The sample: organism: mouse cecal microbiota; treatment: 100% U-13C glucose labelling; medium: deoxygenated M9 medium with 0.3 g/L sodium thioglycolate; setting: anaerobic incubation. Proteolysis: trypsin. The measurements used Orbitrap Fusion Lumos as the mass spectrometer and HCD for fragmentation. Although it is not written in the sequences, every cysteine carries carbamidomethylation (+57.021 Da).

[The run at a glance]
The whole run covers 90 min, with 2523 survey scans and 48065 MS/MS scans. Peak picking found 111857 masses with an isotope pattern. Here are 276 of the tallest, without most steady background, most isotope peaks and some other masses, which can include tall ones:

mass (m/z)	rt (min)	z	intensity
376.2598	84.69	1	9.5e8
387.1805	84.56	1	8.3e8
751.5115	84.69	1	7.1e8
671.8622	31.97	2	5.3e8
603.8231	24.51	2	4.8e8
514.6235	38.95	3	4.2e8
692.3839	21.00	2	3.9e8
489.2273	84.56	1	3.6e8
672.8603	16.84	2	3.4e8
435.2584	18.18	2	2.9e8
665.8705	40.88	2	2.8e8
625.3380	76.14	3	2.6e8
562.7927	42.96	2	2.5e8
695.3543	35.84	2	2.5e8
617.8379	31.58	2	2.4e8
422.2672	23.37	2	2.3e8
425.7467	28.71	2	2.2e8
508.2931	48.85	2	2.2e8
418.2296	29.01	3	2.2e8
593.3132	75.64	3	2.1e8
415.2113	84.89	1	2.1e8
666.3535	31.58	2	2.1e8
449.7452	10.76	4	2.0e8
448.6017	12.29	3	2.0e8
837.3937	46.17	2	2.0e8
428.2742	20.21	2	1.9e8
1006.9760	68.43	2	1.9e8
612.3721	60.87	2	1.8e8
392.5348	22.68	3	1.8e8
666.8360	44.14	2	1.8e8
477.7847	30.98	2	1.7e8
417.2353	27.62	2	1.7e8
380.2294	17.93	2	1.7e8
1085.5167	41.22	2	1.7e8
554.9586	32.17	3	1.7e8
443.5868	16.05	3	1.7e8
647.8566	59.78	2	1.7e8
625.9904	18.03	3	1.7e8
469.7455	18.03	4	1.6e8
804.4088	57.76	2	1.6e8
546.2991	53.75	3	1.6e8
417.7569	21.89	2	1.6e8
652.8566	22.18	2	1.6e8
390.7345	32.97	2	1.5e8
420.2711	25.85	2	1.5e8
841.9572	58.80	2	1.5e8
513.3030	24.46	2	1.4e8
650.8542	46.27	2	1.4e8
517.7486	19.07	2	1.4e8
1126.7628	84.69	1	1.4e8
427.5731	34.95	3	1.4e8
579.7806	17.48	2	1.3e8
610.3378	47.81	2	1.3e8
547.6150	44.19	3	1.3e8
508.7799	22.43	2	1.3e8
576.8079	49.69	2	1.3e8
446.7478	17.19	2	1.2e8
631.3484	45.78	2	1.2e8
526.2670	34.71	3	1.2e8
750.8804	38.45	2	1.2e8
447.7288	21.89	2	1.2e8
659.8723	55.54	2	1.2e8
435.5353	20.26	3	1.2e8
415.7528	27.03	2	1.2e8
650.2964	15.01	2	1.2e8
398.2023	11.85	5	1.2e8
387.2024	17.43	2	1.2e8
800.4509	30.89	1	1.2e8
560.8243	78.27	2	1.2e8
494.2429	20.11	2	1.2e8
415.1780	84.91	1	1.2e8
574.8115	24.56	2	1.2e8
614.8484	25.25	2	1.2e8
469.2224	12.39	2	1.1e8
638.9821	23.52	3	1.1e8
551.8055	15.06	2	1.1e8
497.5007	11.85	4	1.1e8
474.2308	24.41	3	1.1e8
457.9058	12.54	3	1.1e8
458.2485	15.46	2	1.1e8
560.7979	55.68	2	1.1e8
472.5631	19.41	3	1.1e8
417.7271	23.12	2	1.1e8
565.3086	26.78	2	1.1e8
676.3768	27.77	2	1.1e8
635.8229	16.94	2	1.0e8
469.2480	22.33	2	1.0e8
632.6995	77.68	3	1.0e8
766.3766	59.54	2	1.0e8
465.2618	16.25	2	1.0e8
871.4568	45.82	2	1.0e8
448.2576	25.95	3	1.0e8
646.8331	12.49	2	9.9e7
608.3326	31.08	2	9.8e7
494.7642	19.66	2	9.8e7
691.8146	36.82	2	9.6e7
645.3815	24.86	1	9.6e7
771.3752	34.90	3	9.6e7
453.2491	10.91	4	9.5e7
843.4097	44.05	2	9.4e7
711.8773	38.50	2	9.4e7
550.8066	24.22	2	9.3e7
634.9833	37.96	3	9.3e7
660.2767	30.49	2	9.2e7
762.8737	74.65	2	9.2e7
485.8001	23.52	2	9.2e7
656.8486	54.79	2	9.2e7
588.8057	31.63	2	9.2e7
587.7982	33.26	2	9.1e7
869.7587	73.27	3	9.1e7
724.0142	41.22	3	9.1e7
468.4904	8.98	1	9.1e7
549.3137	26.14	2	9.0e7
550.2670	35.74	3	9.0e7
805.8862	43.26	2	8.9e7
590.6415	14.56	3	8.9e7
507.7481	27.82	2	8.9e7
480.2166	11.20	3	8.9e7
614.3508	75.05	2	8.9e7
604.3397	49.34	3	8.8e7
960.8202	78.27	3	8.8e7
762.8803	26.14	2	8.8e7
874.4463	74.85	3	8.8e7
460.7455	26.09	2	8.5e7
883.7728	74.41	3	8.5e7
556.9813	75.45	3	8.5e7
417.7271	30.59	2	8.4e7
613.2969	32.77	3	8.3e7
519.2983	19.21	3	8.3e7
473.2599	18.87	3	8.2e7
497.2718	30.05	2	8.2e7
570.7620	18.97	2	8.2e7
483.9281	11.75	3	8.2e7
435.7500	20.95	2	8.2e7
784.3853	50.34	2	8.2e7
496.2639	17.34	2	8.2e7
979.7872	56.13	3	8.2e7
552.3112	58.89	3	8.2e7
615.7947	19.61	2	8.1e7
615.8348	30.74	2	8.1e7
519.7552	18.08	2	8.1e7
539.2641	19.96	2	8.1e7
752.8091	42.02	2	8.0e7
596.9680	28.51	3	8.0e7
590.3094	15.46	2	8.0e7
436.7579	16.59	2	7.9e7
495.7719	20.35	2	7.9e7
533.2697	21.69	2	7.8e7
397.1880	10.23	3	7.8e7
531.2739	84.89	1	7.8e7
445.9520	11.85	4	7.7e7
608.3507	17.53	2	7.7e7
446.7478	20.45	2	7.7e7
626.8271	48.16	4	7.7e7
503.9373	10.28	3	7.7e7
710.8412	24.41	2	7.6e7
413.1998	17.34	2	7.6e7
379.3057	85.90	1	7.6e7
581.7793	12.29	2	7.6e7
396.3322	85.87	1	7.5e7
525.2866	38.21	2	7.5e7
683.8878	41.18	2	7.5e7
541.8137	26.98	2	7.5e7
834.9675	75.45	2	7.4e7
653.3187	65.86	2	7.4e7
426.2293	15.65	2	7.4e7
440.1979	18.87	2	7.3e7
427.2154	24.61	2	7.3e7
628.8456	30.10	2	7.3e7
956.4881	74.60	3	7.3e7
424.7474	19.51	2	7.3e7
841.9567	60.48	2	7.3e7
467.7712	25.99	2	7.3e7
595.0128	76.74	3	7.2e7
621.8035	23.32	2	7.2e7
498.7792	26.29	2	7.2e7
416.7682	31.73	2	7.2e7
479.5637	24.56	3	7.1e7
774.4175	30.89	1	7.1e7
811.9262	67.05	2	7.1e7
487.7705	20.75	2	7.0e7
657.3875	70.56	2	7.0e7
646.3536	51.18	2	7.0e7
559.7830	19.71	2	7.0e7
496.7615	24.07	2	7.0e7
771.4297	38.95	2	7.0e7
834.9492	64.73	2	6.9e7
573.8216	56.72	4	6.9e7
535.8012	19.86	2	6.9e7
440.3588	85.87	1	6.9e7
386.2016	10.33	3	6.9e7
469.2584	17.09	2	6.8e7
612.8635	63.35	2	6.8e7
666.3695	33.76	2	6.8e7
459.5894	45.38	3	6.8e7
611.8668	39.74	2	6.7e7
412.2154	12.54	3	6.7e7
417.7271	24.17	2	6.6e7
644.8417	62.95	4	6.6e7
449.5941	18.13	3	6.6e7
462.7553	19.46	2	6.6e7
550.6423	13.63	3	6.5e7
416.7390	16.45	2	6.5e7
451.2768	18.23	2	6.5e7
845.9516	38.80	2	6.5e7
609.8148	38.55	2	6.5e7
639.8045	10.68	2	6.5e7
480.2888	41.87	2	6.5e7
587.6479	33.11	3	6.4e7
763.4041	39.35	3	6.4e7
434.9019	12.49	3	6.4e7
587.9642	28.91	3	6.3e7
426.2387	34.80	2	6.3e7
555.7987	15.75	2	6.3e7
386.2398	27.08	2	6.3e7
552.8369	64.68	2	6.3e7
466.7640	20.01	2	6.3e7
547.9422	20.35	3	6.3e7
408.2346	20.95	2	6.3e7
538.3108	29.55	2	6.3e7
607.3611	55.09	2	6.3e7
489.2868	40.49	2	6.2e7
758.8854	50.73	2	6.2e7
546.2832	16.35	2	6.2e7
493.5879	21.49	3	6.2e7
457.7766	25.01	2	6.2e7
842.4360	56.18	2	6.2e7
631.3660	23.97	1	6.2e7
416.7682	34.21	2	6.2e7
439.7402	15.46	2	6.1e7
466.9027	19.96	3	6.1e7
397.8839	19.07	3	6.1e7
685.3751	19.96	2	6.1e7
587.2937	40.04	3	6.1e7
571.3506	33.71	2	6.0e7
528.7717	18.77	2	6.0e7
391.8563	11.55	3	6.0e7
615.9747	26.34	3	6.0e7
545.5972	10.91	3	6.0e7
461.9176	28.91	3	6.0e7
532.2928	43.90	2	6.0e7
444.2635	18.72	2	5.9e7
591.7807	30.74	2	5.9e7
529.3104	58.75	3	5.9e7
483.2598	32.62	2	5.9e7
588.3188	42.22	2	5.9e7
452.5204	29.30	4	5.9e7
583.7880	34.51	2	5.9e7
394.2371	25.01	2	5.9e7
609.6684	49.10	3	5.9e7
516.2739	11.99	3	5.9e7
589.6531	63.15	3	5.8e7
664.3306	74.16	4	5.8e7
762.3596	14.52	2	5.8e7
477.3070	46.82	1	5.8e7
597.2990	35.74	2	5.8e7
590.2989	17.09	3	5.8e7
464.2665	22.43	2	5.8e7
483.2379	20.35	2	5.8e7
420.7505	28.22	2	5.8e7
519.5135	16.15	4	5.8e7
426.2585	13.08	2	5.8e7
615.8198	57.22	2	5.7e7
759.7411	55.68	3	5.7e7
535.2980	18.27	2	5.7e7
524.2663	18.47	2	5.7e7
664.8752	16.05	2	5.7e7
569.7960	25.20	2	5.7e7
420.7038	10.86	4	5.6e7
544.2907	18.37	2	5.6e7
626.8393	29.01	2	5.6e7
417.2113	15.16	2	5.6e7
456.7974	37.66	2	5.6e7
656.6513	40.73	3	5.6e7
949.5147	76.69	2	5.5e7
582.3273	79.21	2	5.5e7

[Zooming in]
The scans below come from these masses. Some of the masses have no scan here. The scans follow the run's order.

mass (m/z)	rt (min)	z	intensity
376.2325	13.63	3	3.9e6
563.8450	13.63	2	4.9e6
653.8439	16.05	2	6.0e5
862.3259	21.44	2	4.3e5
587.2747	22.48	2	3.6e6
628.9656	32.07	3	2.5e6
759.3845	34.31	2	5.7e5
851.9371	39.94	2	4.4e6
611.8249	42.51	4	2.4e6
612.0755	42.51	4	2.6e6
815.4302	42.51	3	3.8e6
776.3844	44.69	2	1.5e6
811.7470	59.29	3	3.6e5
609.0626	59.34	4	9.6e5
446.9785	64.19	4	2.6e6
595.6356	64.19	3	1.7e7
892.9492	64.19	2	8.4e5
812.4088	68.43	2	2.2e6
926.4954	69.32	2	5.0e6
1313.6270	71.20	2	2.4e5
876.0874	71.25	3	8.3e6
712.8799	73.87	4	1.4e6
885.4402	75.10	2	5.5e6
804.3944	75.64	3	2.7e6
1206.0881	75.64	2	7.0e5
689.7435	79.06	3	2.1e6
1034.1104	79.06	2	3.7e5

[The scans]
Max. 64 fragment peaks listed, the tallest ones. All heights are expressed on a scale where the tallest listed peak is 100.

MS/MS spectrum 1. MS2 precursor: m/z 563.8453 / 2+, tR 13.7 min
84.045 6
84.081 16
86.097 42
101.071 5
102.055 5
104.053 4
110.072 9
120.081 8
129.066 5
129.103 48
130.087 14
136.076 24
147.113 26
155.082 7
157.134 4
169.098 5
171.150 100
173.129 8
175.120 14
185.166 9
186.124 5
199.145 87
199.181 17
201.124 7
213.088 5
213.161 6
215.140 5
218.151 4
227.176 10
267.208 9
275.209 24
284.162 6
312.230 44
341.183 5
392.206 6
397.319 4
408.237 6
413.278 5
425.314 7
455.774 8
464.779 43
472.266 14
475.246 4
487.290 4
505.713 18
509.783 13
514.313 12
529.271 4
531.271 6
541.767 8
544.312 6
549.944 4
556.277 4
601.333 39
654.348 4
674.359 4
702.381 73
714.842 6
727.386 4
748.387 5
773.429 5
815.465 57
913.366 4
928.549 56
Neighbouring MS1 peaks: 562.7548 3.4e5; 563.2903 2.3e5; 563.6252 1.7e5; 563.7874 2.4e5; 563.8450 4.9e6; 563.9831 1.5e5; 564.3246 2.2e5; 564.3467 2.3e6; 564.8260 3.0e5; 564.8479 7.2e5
Peptide: VVILTGGPDKK
P(correct): 99%
What each peak is:
147.113,y1
275.209,y2
487.290,y4
544.312,y5
601.333,y6
702.381,y7
815.465,y8
408.237,y8 2+
928.549,y9
464.779,y9 2+
514.313,y10 2+
199.145,b2
312.230,b3
425.314,b4
129.103,y1-H2O
130.087,y1-NH3
455.774,y9-H2O 2+
171.150,a2
397.319,a4
155.082,internal-GP
185.166,internal-VI-CO
199.181,internal-IL-CO
213.088,internal-PD
213.161,internal-VI
215.140,internal-LT
227.176,internal-IL
341.183,internal-PDK
84.081,imm K-NH3
86.097,imm L/I

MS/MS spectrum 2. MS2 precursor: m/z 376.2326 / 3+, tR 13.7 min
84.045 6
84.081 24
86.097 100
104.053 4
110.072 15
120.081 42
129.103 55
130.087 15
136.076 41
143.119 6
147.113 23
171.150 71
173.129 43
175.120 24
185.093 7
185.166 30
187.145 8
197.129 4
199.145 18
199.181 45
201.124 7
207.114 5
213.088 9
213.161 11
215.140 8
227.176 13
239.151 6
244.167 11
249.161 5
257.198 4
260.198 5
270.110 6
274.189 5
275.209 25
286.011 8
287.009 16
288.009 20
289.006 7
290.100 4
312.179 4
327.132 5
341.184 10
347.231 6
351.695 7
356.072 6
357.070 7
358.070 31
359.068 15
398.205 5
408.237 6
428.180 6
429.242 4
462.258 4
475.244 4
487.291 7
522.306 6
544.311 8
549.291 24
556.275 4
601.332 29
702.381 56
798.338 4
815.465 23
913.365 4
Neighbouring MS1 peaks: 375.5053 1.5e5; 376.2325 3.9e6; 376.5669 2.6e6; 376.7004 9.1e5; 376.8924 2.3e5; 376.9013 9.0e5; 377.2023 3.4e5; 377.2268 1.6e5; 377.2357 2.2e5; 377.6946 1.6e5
The same neutral mass as scan 1, in a different charge state and at about the same time. Recurring here: scan 1's y1, y2, y4, y5, y6, y7, y8 and y8 2+.
Peptide: VVILTGGPDKK
P(correct): 99%
What each peak is:
147.113,y1
275.209,y2
487.291,y4
544.311,y5
601.332,y6
702.381,y7
351.695,y7 2+
815.465,y8
408.237,y8 2+
199.145,b2
129.103,y1-H2O
130.087,y1-NH3
257.198,y2-H2O
171.150,a2
270.110,internal-GPD
327.132,internal-GGPD
341.184,internal-PDK
398.205,internal-GPDK
84.081,imm K-NH3
86.097,imm L/I

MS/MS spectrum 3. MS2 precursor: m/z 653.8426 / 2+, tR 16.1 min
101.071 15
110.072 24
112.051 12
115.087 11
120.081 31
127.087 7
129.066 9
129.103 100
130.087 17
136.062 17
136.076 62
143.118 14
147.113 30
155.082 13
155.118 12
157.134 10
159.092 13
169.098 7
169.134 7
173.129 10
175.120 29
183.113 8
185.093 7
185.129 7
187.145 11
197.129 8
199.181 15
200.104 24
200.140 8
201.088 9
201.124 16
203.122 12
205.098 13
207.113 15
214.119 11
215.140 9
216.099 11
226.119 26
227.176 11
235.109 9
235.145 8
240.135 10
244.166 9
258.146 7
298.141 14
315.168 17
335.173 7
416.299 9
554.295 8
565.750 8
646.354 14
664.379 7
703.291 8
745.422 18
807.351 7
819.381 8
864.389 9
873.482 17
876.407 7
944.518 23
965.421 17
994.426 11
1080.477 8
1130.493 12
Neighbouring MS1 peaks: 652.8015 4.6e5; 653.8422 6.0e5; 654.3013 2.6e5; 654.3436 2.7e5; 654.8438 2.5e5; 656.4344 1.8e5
Peptide: GAAYAQVDDKIR
P(correct): 99%
What each peak is:
175.120,y1
416.299,y3
646.354,y5
745.422,y6
873.482,y7
944.518,y8
554.295,y9 2+
129.066,b2
200.104,b3
101.071,a2
136.076,imm Y

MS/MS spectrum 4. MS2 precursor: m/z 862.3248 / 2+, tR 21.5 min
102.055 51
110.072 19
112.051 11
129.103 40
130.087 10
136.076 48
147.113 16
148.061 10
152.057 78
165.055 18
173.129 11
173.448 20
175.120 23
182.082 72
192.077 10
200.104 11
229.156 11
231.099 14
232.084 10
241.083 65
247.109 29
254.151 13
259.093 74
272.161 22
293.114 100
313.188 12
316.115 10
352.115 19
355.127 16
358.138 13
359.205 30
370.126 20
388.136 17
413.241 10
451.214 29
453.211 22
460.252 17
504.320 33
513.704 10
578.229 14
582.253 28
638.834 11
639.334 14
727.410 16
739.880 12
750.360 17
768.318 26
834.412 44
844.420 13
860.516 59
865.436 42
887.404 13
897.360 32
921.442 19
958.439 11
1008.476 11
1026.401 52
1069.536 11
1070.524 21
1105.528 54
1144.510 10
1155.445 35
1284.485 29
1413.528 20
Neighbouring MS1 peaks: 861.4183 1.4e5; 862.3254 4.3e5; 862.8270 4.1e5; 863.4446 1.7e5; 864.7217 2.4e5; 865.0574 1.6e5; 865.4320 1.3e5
Peptide: not identified

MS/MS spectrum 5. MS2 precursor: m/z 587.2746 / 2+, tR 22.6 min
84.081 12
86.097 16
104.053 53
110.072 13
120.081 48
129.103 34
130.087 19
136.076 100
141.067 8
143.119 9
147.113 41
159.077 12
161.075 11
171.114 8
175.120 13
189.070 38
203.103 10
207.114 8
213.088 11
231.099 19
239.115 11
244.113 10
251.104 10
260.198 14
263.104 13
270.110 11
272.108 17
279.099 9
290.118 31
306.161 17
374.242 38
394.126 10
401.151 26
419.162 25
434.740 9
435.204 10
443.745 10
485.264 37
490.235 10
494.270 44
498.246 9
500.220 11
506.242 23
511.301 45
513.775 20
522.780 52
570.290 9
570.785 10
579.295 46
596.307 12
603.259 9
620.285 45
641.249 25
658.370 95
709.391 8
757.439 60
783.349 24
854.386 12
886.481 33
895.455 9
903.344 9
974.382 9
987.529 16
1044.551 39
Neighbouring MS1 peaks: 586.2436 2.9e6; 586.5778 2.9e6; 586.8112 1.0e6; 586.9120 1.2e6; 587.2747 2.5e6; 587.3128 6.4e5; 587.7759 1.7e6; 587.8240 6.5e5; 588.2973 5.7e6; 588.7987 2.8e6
Peptide: YDDALSAYQK
P(correct): 99%
What each peak is:
147.113,y1
596.307,y5
709.391,y6
895.455,y8
279.099,b2
394.126,b3
129.103,y1-H2O
130.087,y1-NH3
251.104,a2
84.081,imm K-NH3
86.097,imm L/I
136.076,imm Y

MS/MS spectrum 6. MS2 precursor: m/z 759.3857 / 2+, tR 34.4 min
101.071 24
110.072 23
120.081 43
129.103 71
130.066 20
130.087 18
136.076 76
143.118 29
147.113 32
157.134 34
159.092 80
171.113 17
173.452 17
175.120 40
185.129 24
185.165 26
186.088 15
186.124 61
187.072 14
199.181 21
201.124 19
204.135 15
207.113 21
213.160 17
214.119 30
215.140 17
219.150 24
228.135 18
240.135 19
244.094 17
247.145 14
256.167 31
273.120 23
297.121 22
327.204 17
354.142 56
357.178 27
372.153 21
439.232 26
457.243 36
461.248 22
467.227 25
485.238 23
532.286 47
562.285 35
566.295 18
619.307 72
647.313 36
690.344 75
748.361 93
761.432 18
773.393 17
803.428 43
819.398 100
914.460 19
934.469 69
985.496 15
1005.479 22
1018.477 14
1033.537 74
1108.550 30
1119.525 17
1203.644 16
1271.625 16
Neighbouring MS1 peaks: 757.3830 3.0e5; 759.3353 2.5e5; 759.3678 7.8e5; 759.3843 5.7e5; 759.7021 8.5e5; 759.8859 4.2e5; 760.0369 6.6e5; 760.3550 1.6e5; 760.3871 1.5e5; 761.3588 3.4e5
Peptide: EGGAGIVMIAGPSSSGK
P(correct): 99%
What each peak is:
147.113,y1
204.135,y2
562.285,y6
619.307,y7
690.344,y8
803.428,y9
934.469,y10
1033.537,y11
1203.644,y13
187.072,b2
244.094,b3
372.153,b5
485.238,b6
129.103,y1-H2O
130.087,y1-NH3
186.124,y2-H2O
297.121,b4-H2O
354.142,b5-H2O
467.227,b6-H2O
566.295,b7-H2O
457.243,a6
186.088,internal-GGA

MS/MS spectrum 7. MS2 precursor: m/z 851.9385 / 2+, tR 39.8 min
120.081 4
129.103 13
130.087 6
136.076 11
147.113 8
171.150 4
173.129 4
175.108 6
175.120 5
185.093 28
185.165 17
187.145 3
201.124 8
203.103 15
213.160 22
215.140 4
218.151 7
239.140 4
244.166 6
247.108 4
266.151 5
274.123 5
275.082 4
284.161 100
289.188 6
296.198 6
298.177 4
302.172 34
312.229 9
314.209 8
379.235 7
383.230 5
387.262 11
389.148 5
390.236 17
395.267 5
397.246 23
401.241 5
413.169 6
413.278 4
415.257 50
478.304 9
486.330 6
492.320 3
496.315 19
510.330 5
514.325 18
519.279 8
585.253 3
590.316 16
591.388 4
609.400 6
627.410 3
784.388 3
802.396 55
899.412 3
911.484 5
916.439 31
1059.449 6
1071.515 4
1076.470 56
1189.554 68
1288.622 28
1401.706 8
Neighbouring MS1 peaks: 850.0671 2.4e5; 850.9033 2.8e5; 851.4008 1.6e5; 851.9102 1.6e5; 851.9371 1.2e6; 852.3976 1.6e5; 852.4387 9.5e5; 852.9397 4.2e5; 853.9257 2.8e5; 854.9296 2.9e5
Peptide: TTVLVLCNPDAETAAK
P(correct): 99%
What each peak is:
147.113,y1
218.151,y2
289.188,y3
390.236,y4
519.279,y5
590.316,y6
802.396,y8
916.439,y9
1076.470,y10
1189.554,y11
1288.622,y12
1401.706,y13
203.103,b2
302.172,b3
415.257,b4
514.325,b5
627.410,b6
129.103,y1-H2O
130.087,y1-NH3
201.124,y2-NH3
784.388,y8-H2O
899.412,y9-NH3
1059.449,y10-NH3
185.093,b2-H2O
284.161,b3-H2O
397.246,b4-H2O
496.315,b5-H2O
609.400,b6-H2O
175.108,a2
387.262,a4
486.330,a5
185.165,internal-VL-CO
213.160,internal-VL
274.123,internal-LC
275.082,internal-CN
296.198,internal-TVL-H2O
312.229,internal-VLV
314.209,internal-TVL
413.169,internal-PDAE
413.278,internal-TVLV
585.253,internal-PDAETA

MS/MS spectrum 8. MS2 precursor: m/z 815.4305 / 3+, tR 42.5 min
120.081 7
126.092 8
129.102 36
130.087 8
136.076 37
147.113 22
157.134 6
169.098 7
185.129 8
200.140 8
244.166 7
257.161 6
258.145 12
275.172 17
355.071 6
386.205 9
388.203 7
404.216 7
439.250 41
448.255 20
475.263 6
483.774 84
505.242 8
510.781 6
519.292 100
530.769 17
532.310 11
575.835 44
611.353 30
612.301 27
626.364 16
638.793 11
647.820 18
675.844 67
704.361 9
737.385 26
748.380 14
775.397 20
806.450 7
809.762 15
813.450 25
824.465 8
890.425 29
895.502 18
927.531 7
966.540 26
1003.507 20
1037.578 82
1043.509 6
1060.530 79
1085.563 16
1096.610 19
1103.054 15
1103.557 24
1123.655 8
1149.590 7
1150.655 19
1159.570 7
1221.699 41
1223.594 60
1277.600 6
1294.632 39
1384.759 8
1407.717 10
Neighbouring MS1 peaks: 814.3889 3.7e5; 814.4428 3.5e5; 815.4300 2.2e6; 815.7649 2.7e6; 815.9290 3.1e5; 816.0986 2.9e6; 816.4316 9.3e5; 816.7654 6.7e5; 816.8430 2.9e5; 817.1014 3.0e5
Peptide: RIINEPTAAALAYGLDNEKEQK
P(correct): 99%
What each peak is:
147.113,y1
275.172,y2
404.216,y3
532.310,y4
775.397,y6
388.203,y6 2+
890.425,y7
1003.507,y8
1060.530,y9
530.769,y9 2+
1223.594,y10
612.301,y10 2+
1294.632,y11
647.820,y11 2+
1407.717,y12
704.361,y12 2+
626.364,b5
824.465,b7
895.502,b8
448.255,b8 2+
966.540,b9
483.774,b9 2+
1037.578,b10
519.292,b10 2+
1150.655,b11
575.835,b11 2+
1221.699,b12
611.353,b12 2+
1384.759,b13
1085.563,b20 2+
1149.590,b21 2+
129.102,y1-H2O
130.087,y1-NH3
257.161,y2-H2O
258.145,y2-NH3
386.205,y3-H2O
1043.509,y9-NH3
1277.600,y11-NH3
806.450,b7-H2O
439.250,b8-H2O 2+
475.263,b9-NH3 2+
510.781,b10-NH3 2+
809.762,precursor-NH3 3+
157.134,internal-AL-CO
185.129,internal-AL
136.076,imm Y

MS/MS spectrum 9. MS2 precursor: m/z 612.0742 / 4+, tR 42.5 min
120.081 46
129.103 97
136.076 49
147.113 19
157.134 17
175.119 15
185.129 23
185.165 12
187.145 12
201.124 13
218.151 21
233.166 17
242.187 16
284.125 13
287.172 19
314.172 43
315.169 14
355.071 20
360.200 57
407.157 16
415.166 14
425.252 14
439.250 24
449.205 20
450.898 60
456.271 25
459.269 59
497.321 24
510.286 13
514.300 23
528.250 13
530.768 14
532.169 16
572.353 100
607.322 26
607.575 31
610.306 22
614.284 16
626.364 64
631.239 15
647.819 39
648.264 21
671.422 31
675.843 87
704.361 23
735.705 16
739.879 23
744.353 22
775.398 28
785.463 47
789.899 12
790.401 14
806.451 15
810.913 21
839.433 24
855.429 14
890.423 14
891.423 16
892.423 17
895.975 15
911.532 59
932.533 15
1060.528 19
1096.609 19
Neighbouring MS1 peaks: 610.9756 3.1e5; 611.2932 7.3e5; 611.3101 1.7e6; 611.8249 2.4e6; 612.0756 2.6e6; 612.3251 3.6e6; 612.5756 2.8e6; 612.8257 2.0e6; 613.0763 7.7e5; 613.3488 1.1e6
Peptide: RIINEPTAAALAYGLDNEKEQK via the M+1 peak
P(correct): 90%
What each peak is:
147.113,y1
775.398,y6
890.423,y7
1060.528,y9
530.768,y9 2+
647.819,y11 2+
704.361,y12 2+
739.879,y13 2+
810.913,y15 2+
497.321,b4
626.364,b5
129.103,y1-H2O
514.300,y4-H2O
806.451,b7-H2O
439.250,b8-H2O 2+
510.286,b10-H2O 2+
607.322,precursor-H2O 4+
607.575,precursor-NH3 4+
315.169,internal-TAAA
449.205,internal-YGLD
136.076,imm Y
891.423,y7 iso1
892.423,y7 iso2

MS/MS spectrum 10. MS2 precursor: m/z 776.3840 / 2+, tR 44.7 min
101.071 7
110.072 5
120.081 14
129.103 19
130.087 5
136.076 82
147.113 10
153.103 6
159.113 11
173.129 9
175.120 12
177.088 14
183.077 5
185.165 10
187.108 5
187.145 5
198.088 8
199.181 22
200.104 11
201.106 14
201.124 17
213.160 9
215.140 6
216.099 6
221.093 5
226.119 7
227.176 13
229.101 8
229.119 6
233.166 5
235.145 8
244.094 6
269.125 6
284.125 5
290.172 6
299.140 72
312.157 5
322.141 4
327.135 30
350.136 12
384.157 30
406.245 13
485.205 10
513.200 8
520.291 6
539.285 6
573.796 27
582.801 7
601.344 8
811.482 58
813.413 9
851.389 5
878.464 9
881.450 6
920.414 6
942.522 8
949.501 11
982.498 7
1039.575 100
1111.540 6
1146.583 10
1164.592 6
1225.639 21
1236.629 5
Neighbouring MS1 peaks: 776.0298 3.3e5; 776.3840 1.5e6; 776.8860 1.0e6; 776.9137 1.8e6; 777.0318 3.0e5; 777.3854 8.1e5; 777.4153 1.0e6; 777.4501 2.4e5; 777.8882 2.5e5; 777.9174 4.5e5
Peptide: YYGEPMPINQIAR
P(correct): 99%
What each peak is:
175.120,y1
601.344,y5
811.482,y7
406.245,y7 2+
942.522,y8
1039.575,y9
520.291,y9 2+
1225.639,y11
327.135,b2
384.157,b3
513.200,b4
299.140,a2
485.205,a4
201.106,internal-PM-CO
221.093,internal-YG
229.101,internal-PM
284.125,internal-GEP
350.136,internal-YGE
101.071,imm Q
136.076,imm Y

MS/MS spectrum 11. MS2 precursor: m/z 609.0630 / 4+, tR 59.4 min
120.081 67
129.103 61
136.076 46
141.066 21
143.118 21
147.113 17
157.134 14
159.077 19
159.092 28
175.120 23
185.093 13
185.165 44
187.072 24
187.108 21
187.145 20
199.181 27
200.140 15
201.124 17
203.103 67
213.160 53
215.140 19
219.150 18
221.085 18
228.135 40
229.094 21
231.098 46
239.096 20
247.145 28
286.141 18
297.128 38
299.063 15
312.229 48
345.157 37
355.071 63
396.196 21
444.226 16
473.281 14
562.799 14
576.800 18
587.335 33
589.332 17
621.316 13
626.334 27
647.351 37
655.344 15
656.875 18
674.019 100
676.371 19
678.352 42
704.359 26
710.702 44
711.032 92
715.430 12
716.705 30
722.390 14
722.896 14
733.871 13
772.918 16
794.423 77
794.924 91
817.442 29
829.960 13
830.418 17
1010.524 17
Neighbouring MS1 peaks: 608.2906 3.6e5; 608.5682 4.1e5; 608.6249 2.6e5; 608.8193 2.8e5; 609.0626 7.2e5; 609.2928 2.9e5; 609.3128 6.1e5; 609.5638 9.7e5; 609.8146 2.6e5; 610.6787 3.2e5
Peptide: ADVQGSAEALKASMEKLDVDTVR
P(correct): 90%
What each peak is:
175.120,y1
589.332,y5
704.359,y6
817.442,y7
1010.524,y19 2+
674.019,y19 3+
716.705,y20 3+
187.072,b2
286.141,b3
794.423,y14-NH3 2+
159.077,a2
794.924,y14-NH3 2+ iso1

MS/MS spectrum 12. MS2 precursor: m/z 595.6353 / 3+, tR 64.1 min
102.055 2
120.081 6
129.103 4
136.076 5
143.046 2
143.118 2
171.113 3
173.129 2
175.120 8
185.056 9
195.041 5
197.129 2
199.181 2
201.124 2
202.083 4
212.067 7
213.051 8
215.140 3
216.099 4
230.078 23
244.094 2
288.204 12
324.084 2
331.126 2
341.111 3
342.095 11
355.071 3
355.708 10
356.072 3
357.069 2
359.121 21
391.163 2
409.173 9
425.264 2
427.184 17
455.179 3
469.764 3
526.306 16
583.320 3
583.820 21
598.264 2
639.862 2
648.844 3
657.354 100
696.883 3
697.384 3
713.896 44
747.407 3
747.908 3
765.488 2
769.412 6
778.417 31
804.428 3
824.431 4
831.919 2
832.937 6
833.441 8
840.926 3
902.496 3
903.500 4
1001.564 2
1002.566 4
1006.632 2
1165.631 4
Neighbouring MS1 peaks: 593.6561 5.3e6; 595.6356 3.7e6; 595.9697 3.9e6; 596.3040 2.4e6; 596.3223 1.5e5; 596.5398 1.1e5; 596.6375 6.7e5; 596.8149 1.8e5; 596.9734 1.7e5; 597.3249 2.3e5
Peptide: DNEIFDIIDREHLR
P(correct): 99%
What each peak is:
175.120,y1
288.204,y2
425.264,y3
355.708,y5 2+
469.764,y7 2+
526.306,y8 2+
583.820,y9 2+
657.354,y10 2+
713.896,y11 2+
778.417,y12 2+
230.078,b2
359.121,b3
648.844,y10-NH3 2+
769.412,y12-H2O 2+
212.067,b2-H2O
213.051,b2-NH3
341.111,b3-H2O
342.095,b3-NH3
455.179,b4-NH3
202.083,a2
331.126,a3
216.099,internal-NE-CO
244.094,internal-NE
102.055,imm E
120.081,imm F

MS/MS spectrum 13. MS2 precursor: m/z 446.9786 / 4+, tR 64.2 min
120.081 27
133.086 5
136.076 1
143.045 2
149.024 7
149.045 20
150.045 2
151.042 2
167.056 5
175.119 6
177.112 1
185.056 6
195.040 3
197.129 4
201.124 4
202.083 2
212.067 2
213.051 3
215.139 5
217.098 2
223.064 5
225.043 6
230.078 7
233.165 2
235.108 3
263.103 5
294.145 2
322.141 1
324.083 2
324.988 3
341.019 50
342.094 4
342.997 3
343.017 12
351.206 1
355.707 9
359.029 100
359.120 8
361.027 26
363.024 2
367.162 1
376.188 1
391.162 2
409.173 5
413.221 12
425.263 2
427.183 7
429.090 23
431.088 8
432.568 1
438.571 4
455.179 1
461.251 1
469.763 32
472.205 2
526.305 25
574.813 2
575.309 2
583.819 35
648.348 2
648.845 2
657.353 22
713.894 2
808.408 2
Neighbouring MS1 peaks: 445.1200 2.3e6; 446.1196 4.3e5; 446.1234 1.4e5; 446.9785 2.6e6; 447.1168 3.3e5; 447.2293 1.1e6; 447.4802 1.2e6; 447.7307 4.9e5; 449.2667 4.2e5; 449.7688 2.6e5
The same neutral mass as scan 12, in a different charge state and at about the same time. The peaks in common include scan 12's y1, y3, y5 2+, y7 2+, y8 2+, y9 2+, y10 2+ and y11 2+.
Peptide: DNEIFDIIDREHLR
P(correct): 99%
What each peak is:
175.119,y1
425.263,y3
355.707,y5 2+
413.221,y6 2+
469.763,y7 2+
526.305,y8 2+
351.206,y8 3+
583.819,y9 2+
657.353,y10 2+
438.571,y10 3+
713.894,y11 2+
230.078,b2
359.120,b3
472.205,b4
808.408,y6-NH3
461.251,y7-NH3 2+
574.813,y9-H2O 2+
575.309,y9-NH3 2+
648.348,y10-H2O 2+
648.845,y10-NH3 2+
212.067,b2-H2O
213.051,b2-NH3
342.094,b3-NH3
455.179,b4-NH3
202.083,a2
376.188,internal-IFD
120.081,imm F

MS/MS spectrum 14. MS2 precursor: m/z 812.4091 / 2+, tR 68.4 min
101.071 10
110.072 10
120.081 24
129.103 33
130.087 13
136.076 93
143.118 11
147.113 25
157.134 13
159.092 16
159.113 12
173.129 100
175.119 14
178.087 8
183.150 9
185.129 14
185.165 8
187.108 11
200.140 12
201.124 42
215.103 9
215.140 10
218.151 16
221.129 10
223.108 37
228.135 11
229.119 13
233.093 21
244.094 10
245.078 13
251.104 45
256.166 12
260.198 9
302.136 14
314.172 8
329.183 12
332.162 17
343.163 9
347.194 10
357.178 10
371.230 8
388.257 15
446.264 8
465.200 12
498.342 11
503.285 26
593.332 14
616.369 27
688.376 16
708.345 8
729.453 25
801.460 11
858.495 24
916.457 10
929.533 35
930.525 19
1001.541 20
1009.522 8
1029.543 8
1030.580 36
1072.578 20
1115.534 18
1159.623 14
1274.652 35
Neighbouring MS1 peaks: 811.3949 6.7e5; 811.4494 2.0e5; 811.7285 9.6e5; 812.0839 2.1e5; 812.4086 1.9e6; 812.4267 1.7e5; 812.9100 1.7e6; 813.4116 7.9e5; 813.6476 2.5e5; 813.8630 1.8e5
Peptide: YSVDETAEILDQIK
P(correct): 99%
What each peak is:
147.113,y1
260.198,y2
388.257,y3
503.285,y4
616.369,y5
729.453,y6
858.495,y7
929.533,y8
1030.580,y9
1159.623,y10
1274.652,y11
251.104,b2
465.200,b4
129.103,y1-H2O
130.087,y1-NH3
371.230,y3-NH3
233.093,b2-H2O
332.162,b3-H2O
223.108,a2
159.113,internal-SV-CO
187.108,internal-SV
201.124,internal-LD-CO
215.103,internal-VD
229.119,internal-LD
244.094,internal-DQ
245.078,internal-DE
302.136,internal-SVD
314.172,internal-AEI
357.178,internal-LDQ
101.071,imm Q
136.076,imm Y

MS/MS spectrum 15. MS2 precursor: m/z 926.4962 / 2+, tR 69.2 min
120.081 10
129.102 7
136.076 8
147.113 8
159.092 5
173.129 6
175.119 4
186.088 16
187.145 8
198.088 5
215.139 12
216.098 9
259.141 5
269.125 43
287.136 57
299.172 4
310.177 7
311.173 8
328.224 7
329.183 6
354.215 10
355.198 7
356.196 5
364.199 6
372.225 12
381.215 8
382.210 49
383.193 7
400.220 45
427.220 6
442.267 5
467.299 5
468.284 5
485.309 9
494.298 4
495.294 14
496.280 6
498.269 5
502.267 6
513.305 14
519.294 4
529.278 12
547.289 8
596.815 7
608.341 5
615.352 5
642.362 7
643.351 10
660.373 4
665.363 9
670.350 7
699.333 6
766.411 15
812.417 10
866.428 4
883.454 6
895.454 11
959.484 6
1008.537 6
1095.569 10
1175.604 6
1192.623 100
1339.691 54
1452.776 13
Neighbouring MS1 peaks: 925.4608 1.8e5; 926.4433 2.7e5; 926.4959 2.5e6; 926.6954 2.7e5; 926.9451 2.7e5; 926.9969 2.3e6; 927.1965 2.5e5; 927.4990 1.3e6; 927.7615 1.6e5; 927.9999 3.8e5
Peptide: ANTLIFPSLETGNIAYK
P(correct): 99%
What each peak is:
147.113,y1
310.177,y2
381.215,y3
494.298,y4
608.341,y5
665.363,y6
766.411,y7
895.454,y8
1008.537,y9
1095.569,y10
1192.623,y11
596.815,y11 2+
1339.691,y12
670.350,y12 2+
1452.776,y13
186.088,b2
287.136,b3
400.220,b4
513.305,b5
660.373,b6
129.102,y1-H2O
1175.604,y11-NH3
269.125,b3-H2O
382.210,b4-H2O
383.193,b4-NH3
495.294,b5-H2O
496.280,b5-NH3
642.362,b6-H2O
643.351,b6-NH3
259.141,a3
372.225,a4
485.309,a5
187.145,internal-TL-CO
198.088,internal-NT-H2O
215.139,internal-TL
216.098,internal-NT
299.172,internal-NIA
311.173,internal-NTL-H2O
328.224,internal-TLI
329.183,internal-NTL
356.196,internal-GNIA
427.220,internal-PSLE
442.267,internal-NTLI
120.081,imm F
136.076,imm Y

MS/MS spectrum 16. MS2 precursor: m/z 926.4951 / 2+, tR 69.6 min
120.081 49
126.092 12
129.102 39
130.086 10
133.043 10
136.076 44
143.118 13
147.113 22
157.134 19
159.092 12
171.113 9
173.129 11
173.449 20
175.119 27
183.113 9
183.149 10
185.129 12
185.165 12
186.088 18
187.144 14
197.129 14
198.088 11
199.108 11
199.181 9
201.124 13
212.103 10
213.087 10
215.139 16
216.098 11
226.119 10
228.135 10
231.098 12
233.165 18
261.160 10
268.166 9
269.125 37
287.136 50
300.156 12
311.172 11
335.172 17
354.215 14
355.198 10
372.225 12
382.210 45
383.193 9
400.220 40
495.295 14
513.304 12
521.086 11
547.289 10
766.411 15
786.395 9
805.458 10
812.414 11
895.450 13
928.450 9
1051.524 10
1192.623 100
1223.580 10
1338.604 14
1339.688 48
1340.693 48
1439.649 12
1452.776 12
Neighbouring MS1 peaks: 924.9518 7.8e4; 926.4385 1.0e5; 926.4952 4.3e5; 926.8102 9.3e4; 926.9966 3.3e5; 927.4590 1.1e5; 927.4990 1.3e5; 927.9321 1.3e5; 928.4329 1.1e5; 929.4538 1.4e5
The same precursor as scan 15 and at about the same time. Recurring here: scan 15's b4, b5, y1, y7, y8, y11, y12 and y13.
Peptide: ANTLIFPSLETGNIAYK
P(correct): 99%
What each peak is:
147.113,y1
766.411,y7
895.450,y8
1192.623,y11
1339.688,y12
1452.776,y13
186.088,b2
287.136,b3
400.220,b4
513.304,b5
129.102,y1-H2O
130.086,y1-NH3
269.125,b3-H2O
382.210,b4-H2O
383.193,b4-NH3
495.295,b5-H2O
1340.693,b13-H2O
372.225,a4
157.134,internal-IA-CO
173.129,internal-SL-CO
183.113,internal-SL-H2O
185.129,internal-IA
187.144,internal-TL-CO
197.129,internal-TL-H2O
198.088,internal-NT-H2O
201.124,internal-SL
213.087,internal-ET-H2O
215.139,internal-TL
216.098,internal-NT
228.135,internal-NI
231.098,internal-ET
233.165,internal-IF-CO
261.160,internal-IF
120.081,imm F
136.076,imm Y

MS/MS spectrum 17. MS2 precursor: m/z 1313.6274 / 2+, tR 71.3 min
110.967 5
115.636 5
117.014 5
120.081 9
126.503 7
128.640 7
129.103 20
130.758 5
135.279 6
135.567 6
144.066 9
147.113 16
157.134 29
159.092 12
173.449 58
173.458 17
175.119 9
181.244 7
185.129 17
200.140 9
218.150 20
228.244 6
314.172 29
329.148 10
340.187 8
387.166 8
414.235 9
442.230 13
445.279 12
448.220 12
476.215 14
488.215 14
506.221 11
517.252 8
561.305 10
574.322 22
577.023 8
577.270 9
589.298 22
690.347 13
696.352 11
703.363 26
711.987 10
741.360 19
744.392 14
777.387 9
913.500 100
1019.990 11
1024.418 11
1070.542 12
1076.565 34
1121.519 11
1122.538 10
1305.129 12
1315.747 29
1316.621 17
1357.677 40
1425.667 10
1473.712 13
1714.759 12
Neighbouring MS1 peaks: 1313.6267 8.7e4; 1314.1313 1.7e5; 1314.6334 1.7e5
Peptide: AIEAGFTSVMFDGSHYPIEENIAK
P(correct): 99%
What each peak is:
147.113,y1
218.150,y2
445.279,y4
574.322,y5
703.363,y6
913.500,y8
1076.565,y9
1357.677,y12
1121.519,y20 2+
185.129,b2
314.172,b3
442.230,b5
589.298,b6
690.347,b7
129.103,y1-H2O
200.140,y2-H2O
157.134,a2
414.235,a5
561.305,a6
1305.129,precursor-NH3 2+
340.187,internal-PIE
120.081,imm F

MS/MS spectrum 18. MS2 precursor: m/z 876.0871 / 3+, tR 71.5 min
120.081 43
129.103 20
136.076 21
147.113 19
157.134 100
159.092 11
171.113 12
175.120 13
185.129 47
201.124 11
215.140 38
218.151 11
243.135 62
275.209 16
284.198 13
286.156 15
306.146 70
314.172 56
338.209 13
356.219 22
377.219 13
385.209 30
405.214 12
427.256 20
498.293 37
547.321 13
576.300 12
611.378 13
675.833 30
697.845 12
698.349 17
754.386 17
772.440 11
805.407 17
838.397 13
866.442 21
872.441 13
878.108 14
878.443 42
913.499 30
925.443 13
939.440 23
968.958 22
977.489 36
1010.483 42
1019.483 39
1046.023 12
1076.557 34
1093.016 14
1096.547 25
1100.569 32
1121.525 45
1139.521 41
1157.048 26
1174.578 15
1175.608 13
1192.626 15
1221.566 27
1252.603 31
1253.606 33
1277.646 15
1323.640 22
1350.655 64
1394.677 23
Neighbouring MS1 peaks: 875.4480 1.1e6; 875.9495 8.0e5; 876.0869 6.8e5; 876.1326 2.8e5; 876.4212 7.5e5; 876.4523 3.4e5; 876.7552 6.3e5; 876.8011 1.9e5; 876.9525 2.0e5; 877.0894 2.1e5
Same neutral mass as scan 17, in a different charge state and at about the same time. The peaks in common include that scan's b2, b3, y1, y2, y8, y9 and y20 2+.
Peptide: AIEAGFTSVMFDGSHYPIEENIAK
P(correct): 90%
What each peak is:
147.113,y1
218.151,y2
913.499,y8
1076.557,y9
925.443,y16 2+
968.958,y17 2+
1019.483,y18 2+
1093.016,y19 2+
1121.525,y20 2+
1157.048,y21 2+
1221.566,y22 2+
185.129,b2
314.172,b3
385.209,b4
129.103,y1-H2O
201.124,y2-NH3
1010.483,y18-H2O 2+
1139.521,b21-H2O 2+
157.134,a2
215.140,internal-IE-CO
243.135,internal-IE
306.146,internal-GFT
120.081,imm F
136.076,imm Y

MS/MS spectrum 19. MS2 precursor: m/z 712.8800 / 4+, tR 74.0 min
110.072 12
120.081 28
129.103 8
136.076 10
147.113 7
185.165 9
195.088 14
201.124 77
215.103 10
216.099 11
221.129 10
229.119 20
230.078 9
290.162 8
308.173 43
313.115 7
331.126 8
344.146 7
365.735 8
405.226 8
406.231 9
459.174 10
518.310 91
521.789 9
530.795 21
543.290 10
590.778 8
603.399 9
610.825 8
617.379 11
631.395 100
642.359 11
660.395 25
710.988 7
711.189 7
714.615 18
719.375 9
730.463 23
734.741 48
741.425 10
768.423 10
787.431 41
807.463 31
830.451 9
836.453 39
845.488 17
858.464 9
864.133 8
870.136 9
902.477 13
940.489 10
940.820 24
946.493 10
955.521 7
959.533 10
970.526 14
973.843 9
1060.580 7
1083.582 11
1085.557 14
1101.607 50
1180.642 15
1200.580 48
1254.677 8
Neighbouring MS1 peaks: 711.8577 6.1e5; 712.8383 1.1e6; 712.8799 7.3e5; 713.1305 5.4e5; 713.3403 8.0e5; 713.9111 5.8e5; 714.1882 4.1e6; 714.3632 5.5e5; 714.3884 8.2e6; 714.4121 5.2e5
Peptide: unassigned

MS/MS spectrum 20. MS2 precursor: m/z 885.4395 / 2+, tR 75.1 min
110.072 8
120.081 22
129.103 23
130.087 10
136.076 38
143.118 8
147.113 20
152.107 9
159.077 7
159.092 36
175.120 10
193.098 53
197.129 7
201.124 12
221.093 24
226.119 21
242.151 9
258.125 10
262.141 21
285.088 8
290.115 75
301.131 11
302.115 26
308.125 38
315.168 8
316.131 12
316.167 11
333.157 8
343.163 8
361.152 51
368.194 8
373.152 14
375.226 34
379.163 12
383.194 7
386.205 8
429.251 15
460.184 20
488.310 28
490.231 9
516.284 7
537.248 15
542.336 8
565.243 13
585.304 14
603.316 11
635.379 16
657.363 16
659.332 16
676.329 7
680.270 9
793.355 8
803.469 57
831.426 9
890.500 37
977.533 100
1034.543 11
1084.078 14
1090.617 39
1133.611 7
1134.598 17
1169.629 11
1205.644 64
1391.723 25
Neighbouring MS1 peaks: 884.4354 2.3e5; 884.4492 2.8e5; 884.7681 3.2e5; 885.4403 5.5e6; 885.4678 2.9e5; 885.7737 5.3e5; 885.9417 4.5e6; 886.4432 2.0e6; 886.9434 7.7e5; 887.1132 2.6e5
Peptide: GYSAWDISSPAFILDK
P(correct): 99%
What each peak is:
147.113,y1
262.141,y2
375.226,y3
488.310,y4
635.379,y5
803.469,y7
890.500,y8
977.533,y9
1090.617,y10
1205.644,y11
1391.723,y12
221.093,b2
308.125,b3
379.163,b4
565.243,b5
680.270,b6
793.355,b7
129.103,y1-H2O
130.087,y1-NH3
290.115,b3-H2O
361.152,b4-H2O
193.098,a2
537.248,a5
159.077,internal-SA
201.124,internal-IS
258.125,internal-AW
302.115,internal-WD
316.167,internal-PAF
343.163,internal-SSPA
373.152,internal-AWD
429.251,internal-PAFI
460.184,internal-SAWD
542.336,internal-PAFIL
657.363,internal-PAFILD
120.081,imm F
136.076,imm Y
159.092,imm W

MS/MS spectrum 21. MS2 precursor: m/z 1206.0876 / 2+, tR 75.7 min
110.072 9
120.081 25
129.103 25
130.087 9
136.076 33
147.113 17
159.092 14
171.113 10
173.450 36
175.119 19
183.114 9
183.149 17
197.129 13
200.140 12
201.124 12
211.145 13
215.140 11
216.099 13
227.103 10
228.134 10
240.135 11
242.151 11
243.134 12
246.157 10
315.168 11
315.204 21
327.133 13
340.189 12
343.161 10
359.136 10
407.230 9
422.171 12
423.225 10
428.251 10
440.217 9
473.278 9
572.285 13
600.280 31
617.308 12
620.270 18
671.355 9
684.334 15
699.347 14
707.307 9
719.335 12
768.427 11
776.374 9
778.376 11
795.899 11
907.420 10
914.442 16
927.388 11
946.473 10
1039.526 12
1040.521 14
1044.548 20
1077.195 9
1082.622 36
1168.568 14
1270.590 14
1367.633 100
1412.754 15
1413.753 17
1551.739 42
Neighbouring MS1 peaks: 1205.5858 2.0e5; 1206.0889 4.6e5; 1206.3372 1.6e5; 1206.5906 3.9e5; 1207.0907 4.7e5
Peptide: ISGAVGNFANIPPFVQDYVCDK
P(correct): 90%
What each peak is:
147.113,y1
422.171,y3
927.388,y7
1270.590,y10
1367.633,y11
201.124,b2
428.251,b5
1044.548,b11
129.103,y1-H2O
130.087,y1-NH3
183.114,b2-H2O
240.135,b3-H2O
914.442,b10-NH3
216.099,internal-SGA
228.134,internal-GAV
315.168,internal-SGAV
343.161,internal-VQD
684.334,internal-PPFVQD
120.081,imm F
136.076,imm Y

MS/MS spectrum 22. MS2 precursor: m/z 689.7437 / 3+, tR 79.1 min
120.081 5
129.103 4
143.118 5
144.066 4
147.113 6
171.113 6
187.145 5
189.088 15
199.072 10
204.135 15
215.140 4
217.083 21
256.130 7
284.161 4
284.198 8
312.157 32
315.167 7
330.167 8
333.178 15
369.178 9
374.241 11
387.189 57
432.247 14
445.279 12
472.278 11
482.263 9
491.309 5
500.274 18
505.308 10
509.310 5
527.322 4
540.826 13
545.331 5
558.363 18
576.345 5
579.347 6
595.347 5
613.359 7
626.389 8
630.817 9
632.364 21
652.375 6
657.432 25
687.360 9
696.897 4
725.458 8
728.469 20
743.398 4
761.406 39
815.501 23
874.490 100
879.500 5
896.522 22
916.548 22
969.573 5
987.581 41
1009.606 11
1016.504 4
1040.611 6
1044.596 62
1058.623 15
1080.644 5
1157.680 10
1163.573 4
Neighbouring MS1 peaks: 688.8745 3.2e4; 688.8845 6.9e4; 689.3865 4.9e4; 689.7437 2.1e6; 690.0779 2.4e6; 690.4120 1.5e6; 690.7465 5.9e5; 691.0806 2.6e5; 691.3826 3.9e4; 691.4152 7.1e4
Peptide: IGLGSVVVGNIAATSAVIAGAVK
P(correct): 99%
What each peak is:
147.113,y1
374.241,y4
445.279,y5
558.363,y6
657.432,y7
728.469,y8
815.501,y9
916.548,y10
987.581,y11
1058.623,y12
595.347,y20 3+
171.113,b2
284.198,b3
527.322,b6
626.389,b7
725.458,b8
896.522,b10
1009.606,b11
1080.644,b12
129.103,y1-H2O
969.573,y11-H2O
1040.611,y12-H2O
509.310,b6-H2O
879.500,b10-NH3
143.118,a2
315.167,internal-GLGS

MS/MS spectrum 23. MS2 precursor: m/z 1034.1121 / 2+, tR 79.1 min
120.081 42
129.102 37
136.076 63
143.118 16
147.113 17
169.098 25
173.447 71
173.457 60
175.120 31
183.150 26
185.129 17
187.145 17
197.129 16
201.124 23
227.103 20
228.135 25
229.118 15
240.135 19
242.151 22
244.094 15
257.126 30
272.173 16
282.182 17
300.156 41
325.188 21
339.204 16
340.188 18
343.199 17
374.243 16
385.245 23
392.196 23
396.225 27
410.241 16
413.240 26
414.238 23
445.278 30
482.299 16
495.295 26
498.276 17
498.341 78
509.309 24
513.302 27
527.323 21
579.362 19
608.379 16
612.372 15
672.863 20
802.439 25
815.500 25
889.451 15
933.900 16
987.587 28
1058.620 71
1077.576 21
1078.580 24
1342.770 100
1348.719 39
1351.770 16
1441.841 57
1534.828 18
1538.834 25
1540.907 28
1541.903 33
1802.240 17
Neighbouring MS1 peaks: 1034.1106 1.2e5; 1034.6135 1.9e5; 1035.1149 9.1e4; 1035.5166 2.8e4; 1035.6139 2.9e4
Same neutral mass as scan 22, at another charge and at about the same time. Shared peaks include that scan's b6, y1, y4, y5, y9, y11 and y12.
Peptide: IGLGSVVVGNIAATSAVIAGAVK
P(correct): 90%
What each peak is:
147.113,y1
374.243,y4
445.278,y5
815.500,y9
987.587,y11
1058.620,y12
1342.770,y15
1441.841,y16
1540.907,y17
527.323,b6
129.102,y1-H2O
410.241,b5-H2O
509.309,b6-H2O
608.379,b7-H2O
143.118,a2
228.135,internal-GLG
242.151,internal-IAG
343.199,internal-GSVV
385.245,internal-SVVV
1541.903,y17 iso1

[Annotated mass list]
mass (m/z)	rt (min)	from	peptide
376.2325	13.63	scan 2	VVILTGGPDKK
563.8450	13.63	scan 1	VVILTGGPDKK
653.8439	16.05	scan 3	GAAYAQVDDKIR
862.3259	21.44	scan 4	unassigned
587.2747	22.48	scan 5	YDDALSAYQK
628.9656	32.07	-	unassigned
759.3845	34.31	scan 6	EGGAGIVMIAGPSSSGK
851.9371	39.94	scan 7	TTVLVLCNPDAETAAK
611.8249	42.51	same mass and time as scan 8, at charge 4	RIINEPTAAALAYGLDNEKEQK
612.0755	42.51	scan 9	RIINEPTAAALAYGLDNEKEQK via the M+1 peak
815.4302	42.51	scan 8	RIINEPTAAALAYGLDNEKEQK
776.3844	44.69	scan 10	YYGEPMPINQIAR
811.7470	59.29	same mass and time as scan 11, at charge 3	ADVQGSAEALKASMEKLDVDTVR
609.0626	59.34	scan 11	ADVQGSAEALKASMEKLDVDTVR
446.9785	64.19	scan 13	DNEIFDIIDREHLR
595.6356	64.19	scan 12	DNEIFDIIDREHLR
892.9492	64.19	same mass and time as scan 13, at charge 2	DNEIFDIIDREHLR
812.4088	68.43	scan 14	YSVDETAEILDQIK
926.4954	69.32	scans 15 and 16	ANTLIFPSLETGNIAYK
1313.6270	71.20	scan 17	AIEAGFTSVMFDGSHYPIEENIAK
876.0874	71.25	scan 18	AIEAGFTSVMFDGSHYPIEENIAK
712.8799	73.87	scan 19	unassigned
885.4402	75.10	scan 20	GYSAWDISSPAFILDK
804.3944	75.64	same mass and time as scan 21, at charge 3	ISGAVGNFANIPPFVQDYVCDK
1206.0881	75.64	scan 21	ISGAVGNFANIPPFVQDYVCDK
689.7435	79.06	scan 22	IGLGSVVVGNIAATSAVIAGAVK
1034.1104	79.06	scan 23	IGLGSVVVGNIAATSAVIAGAVK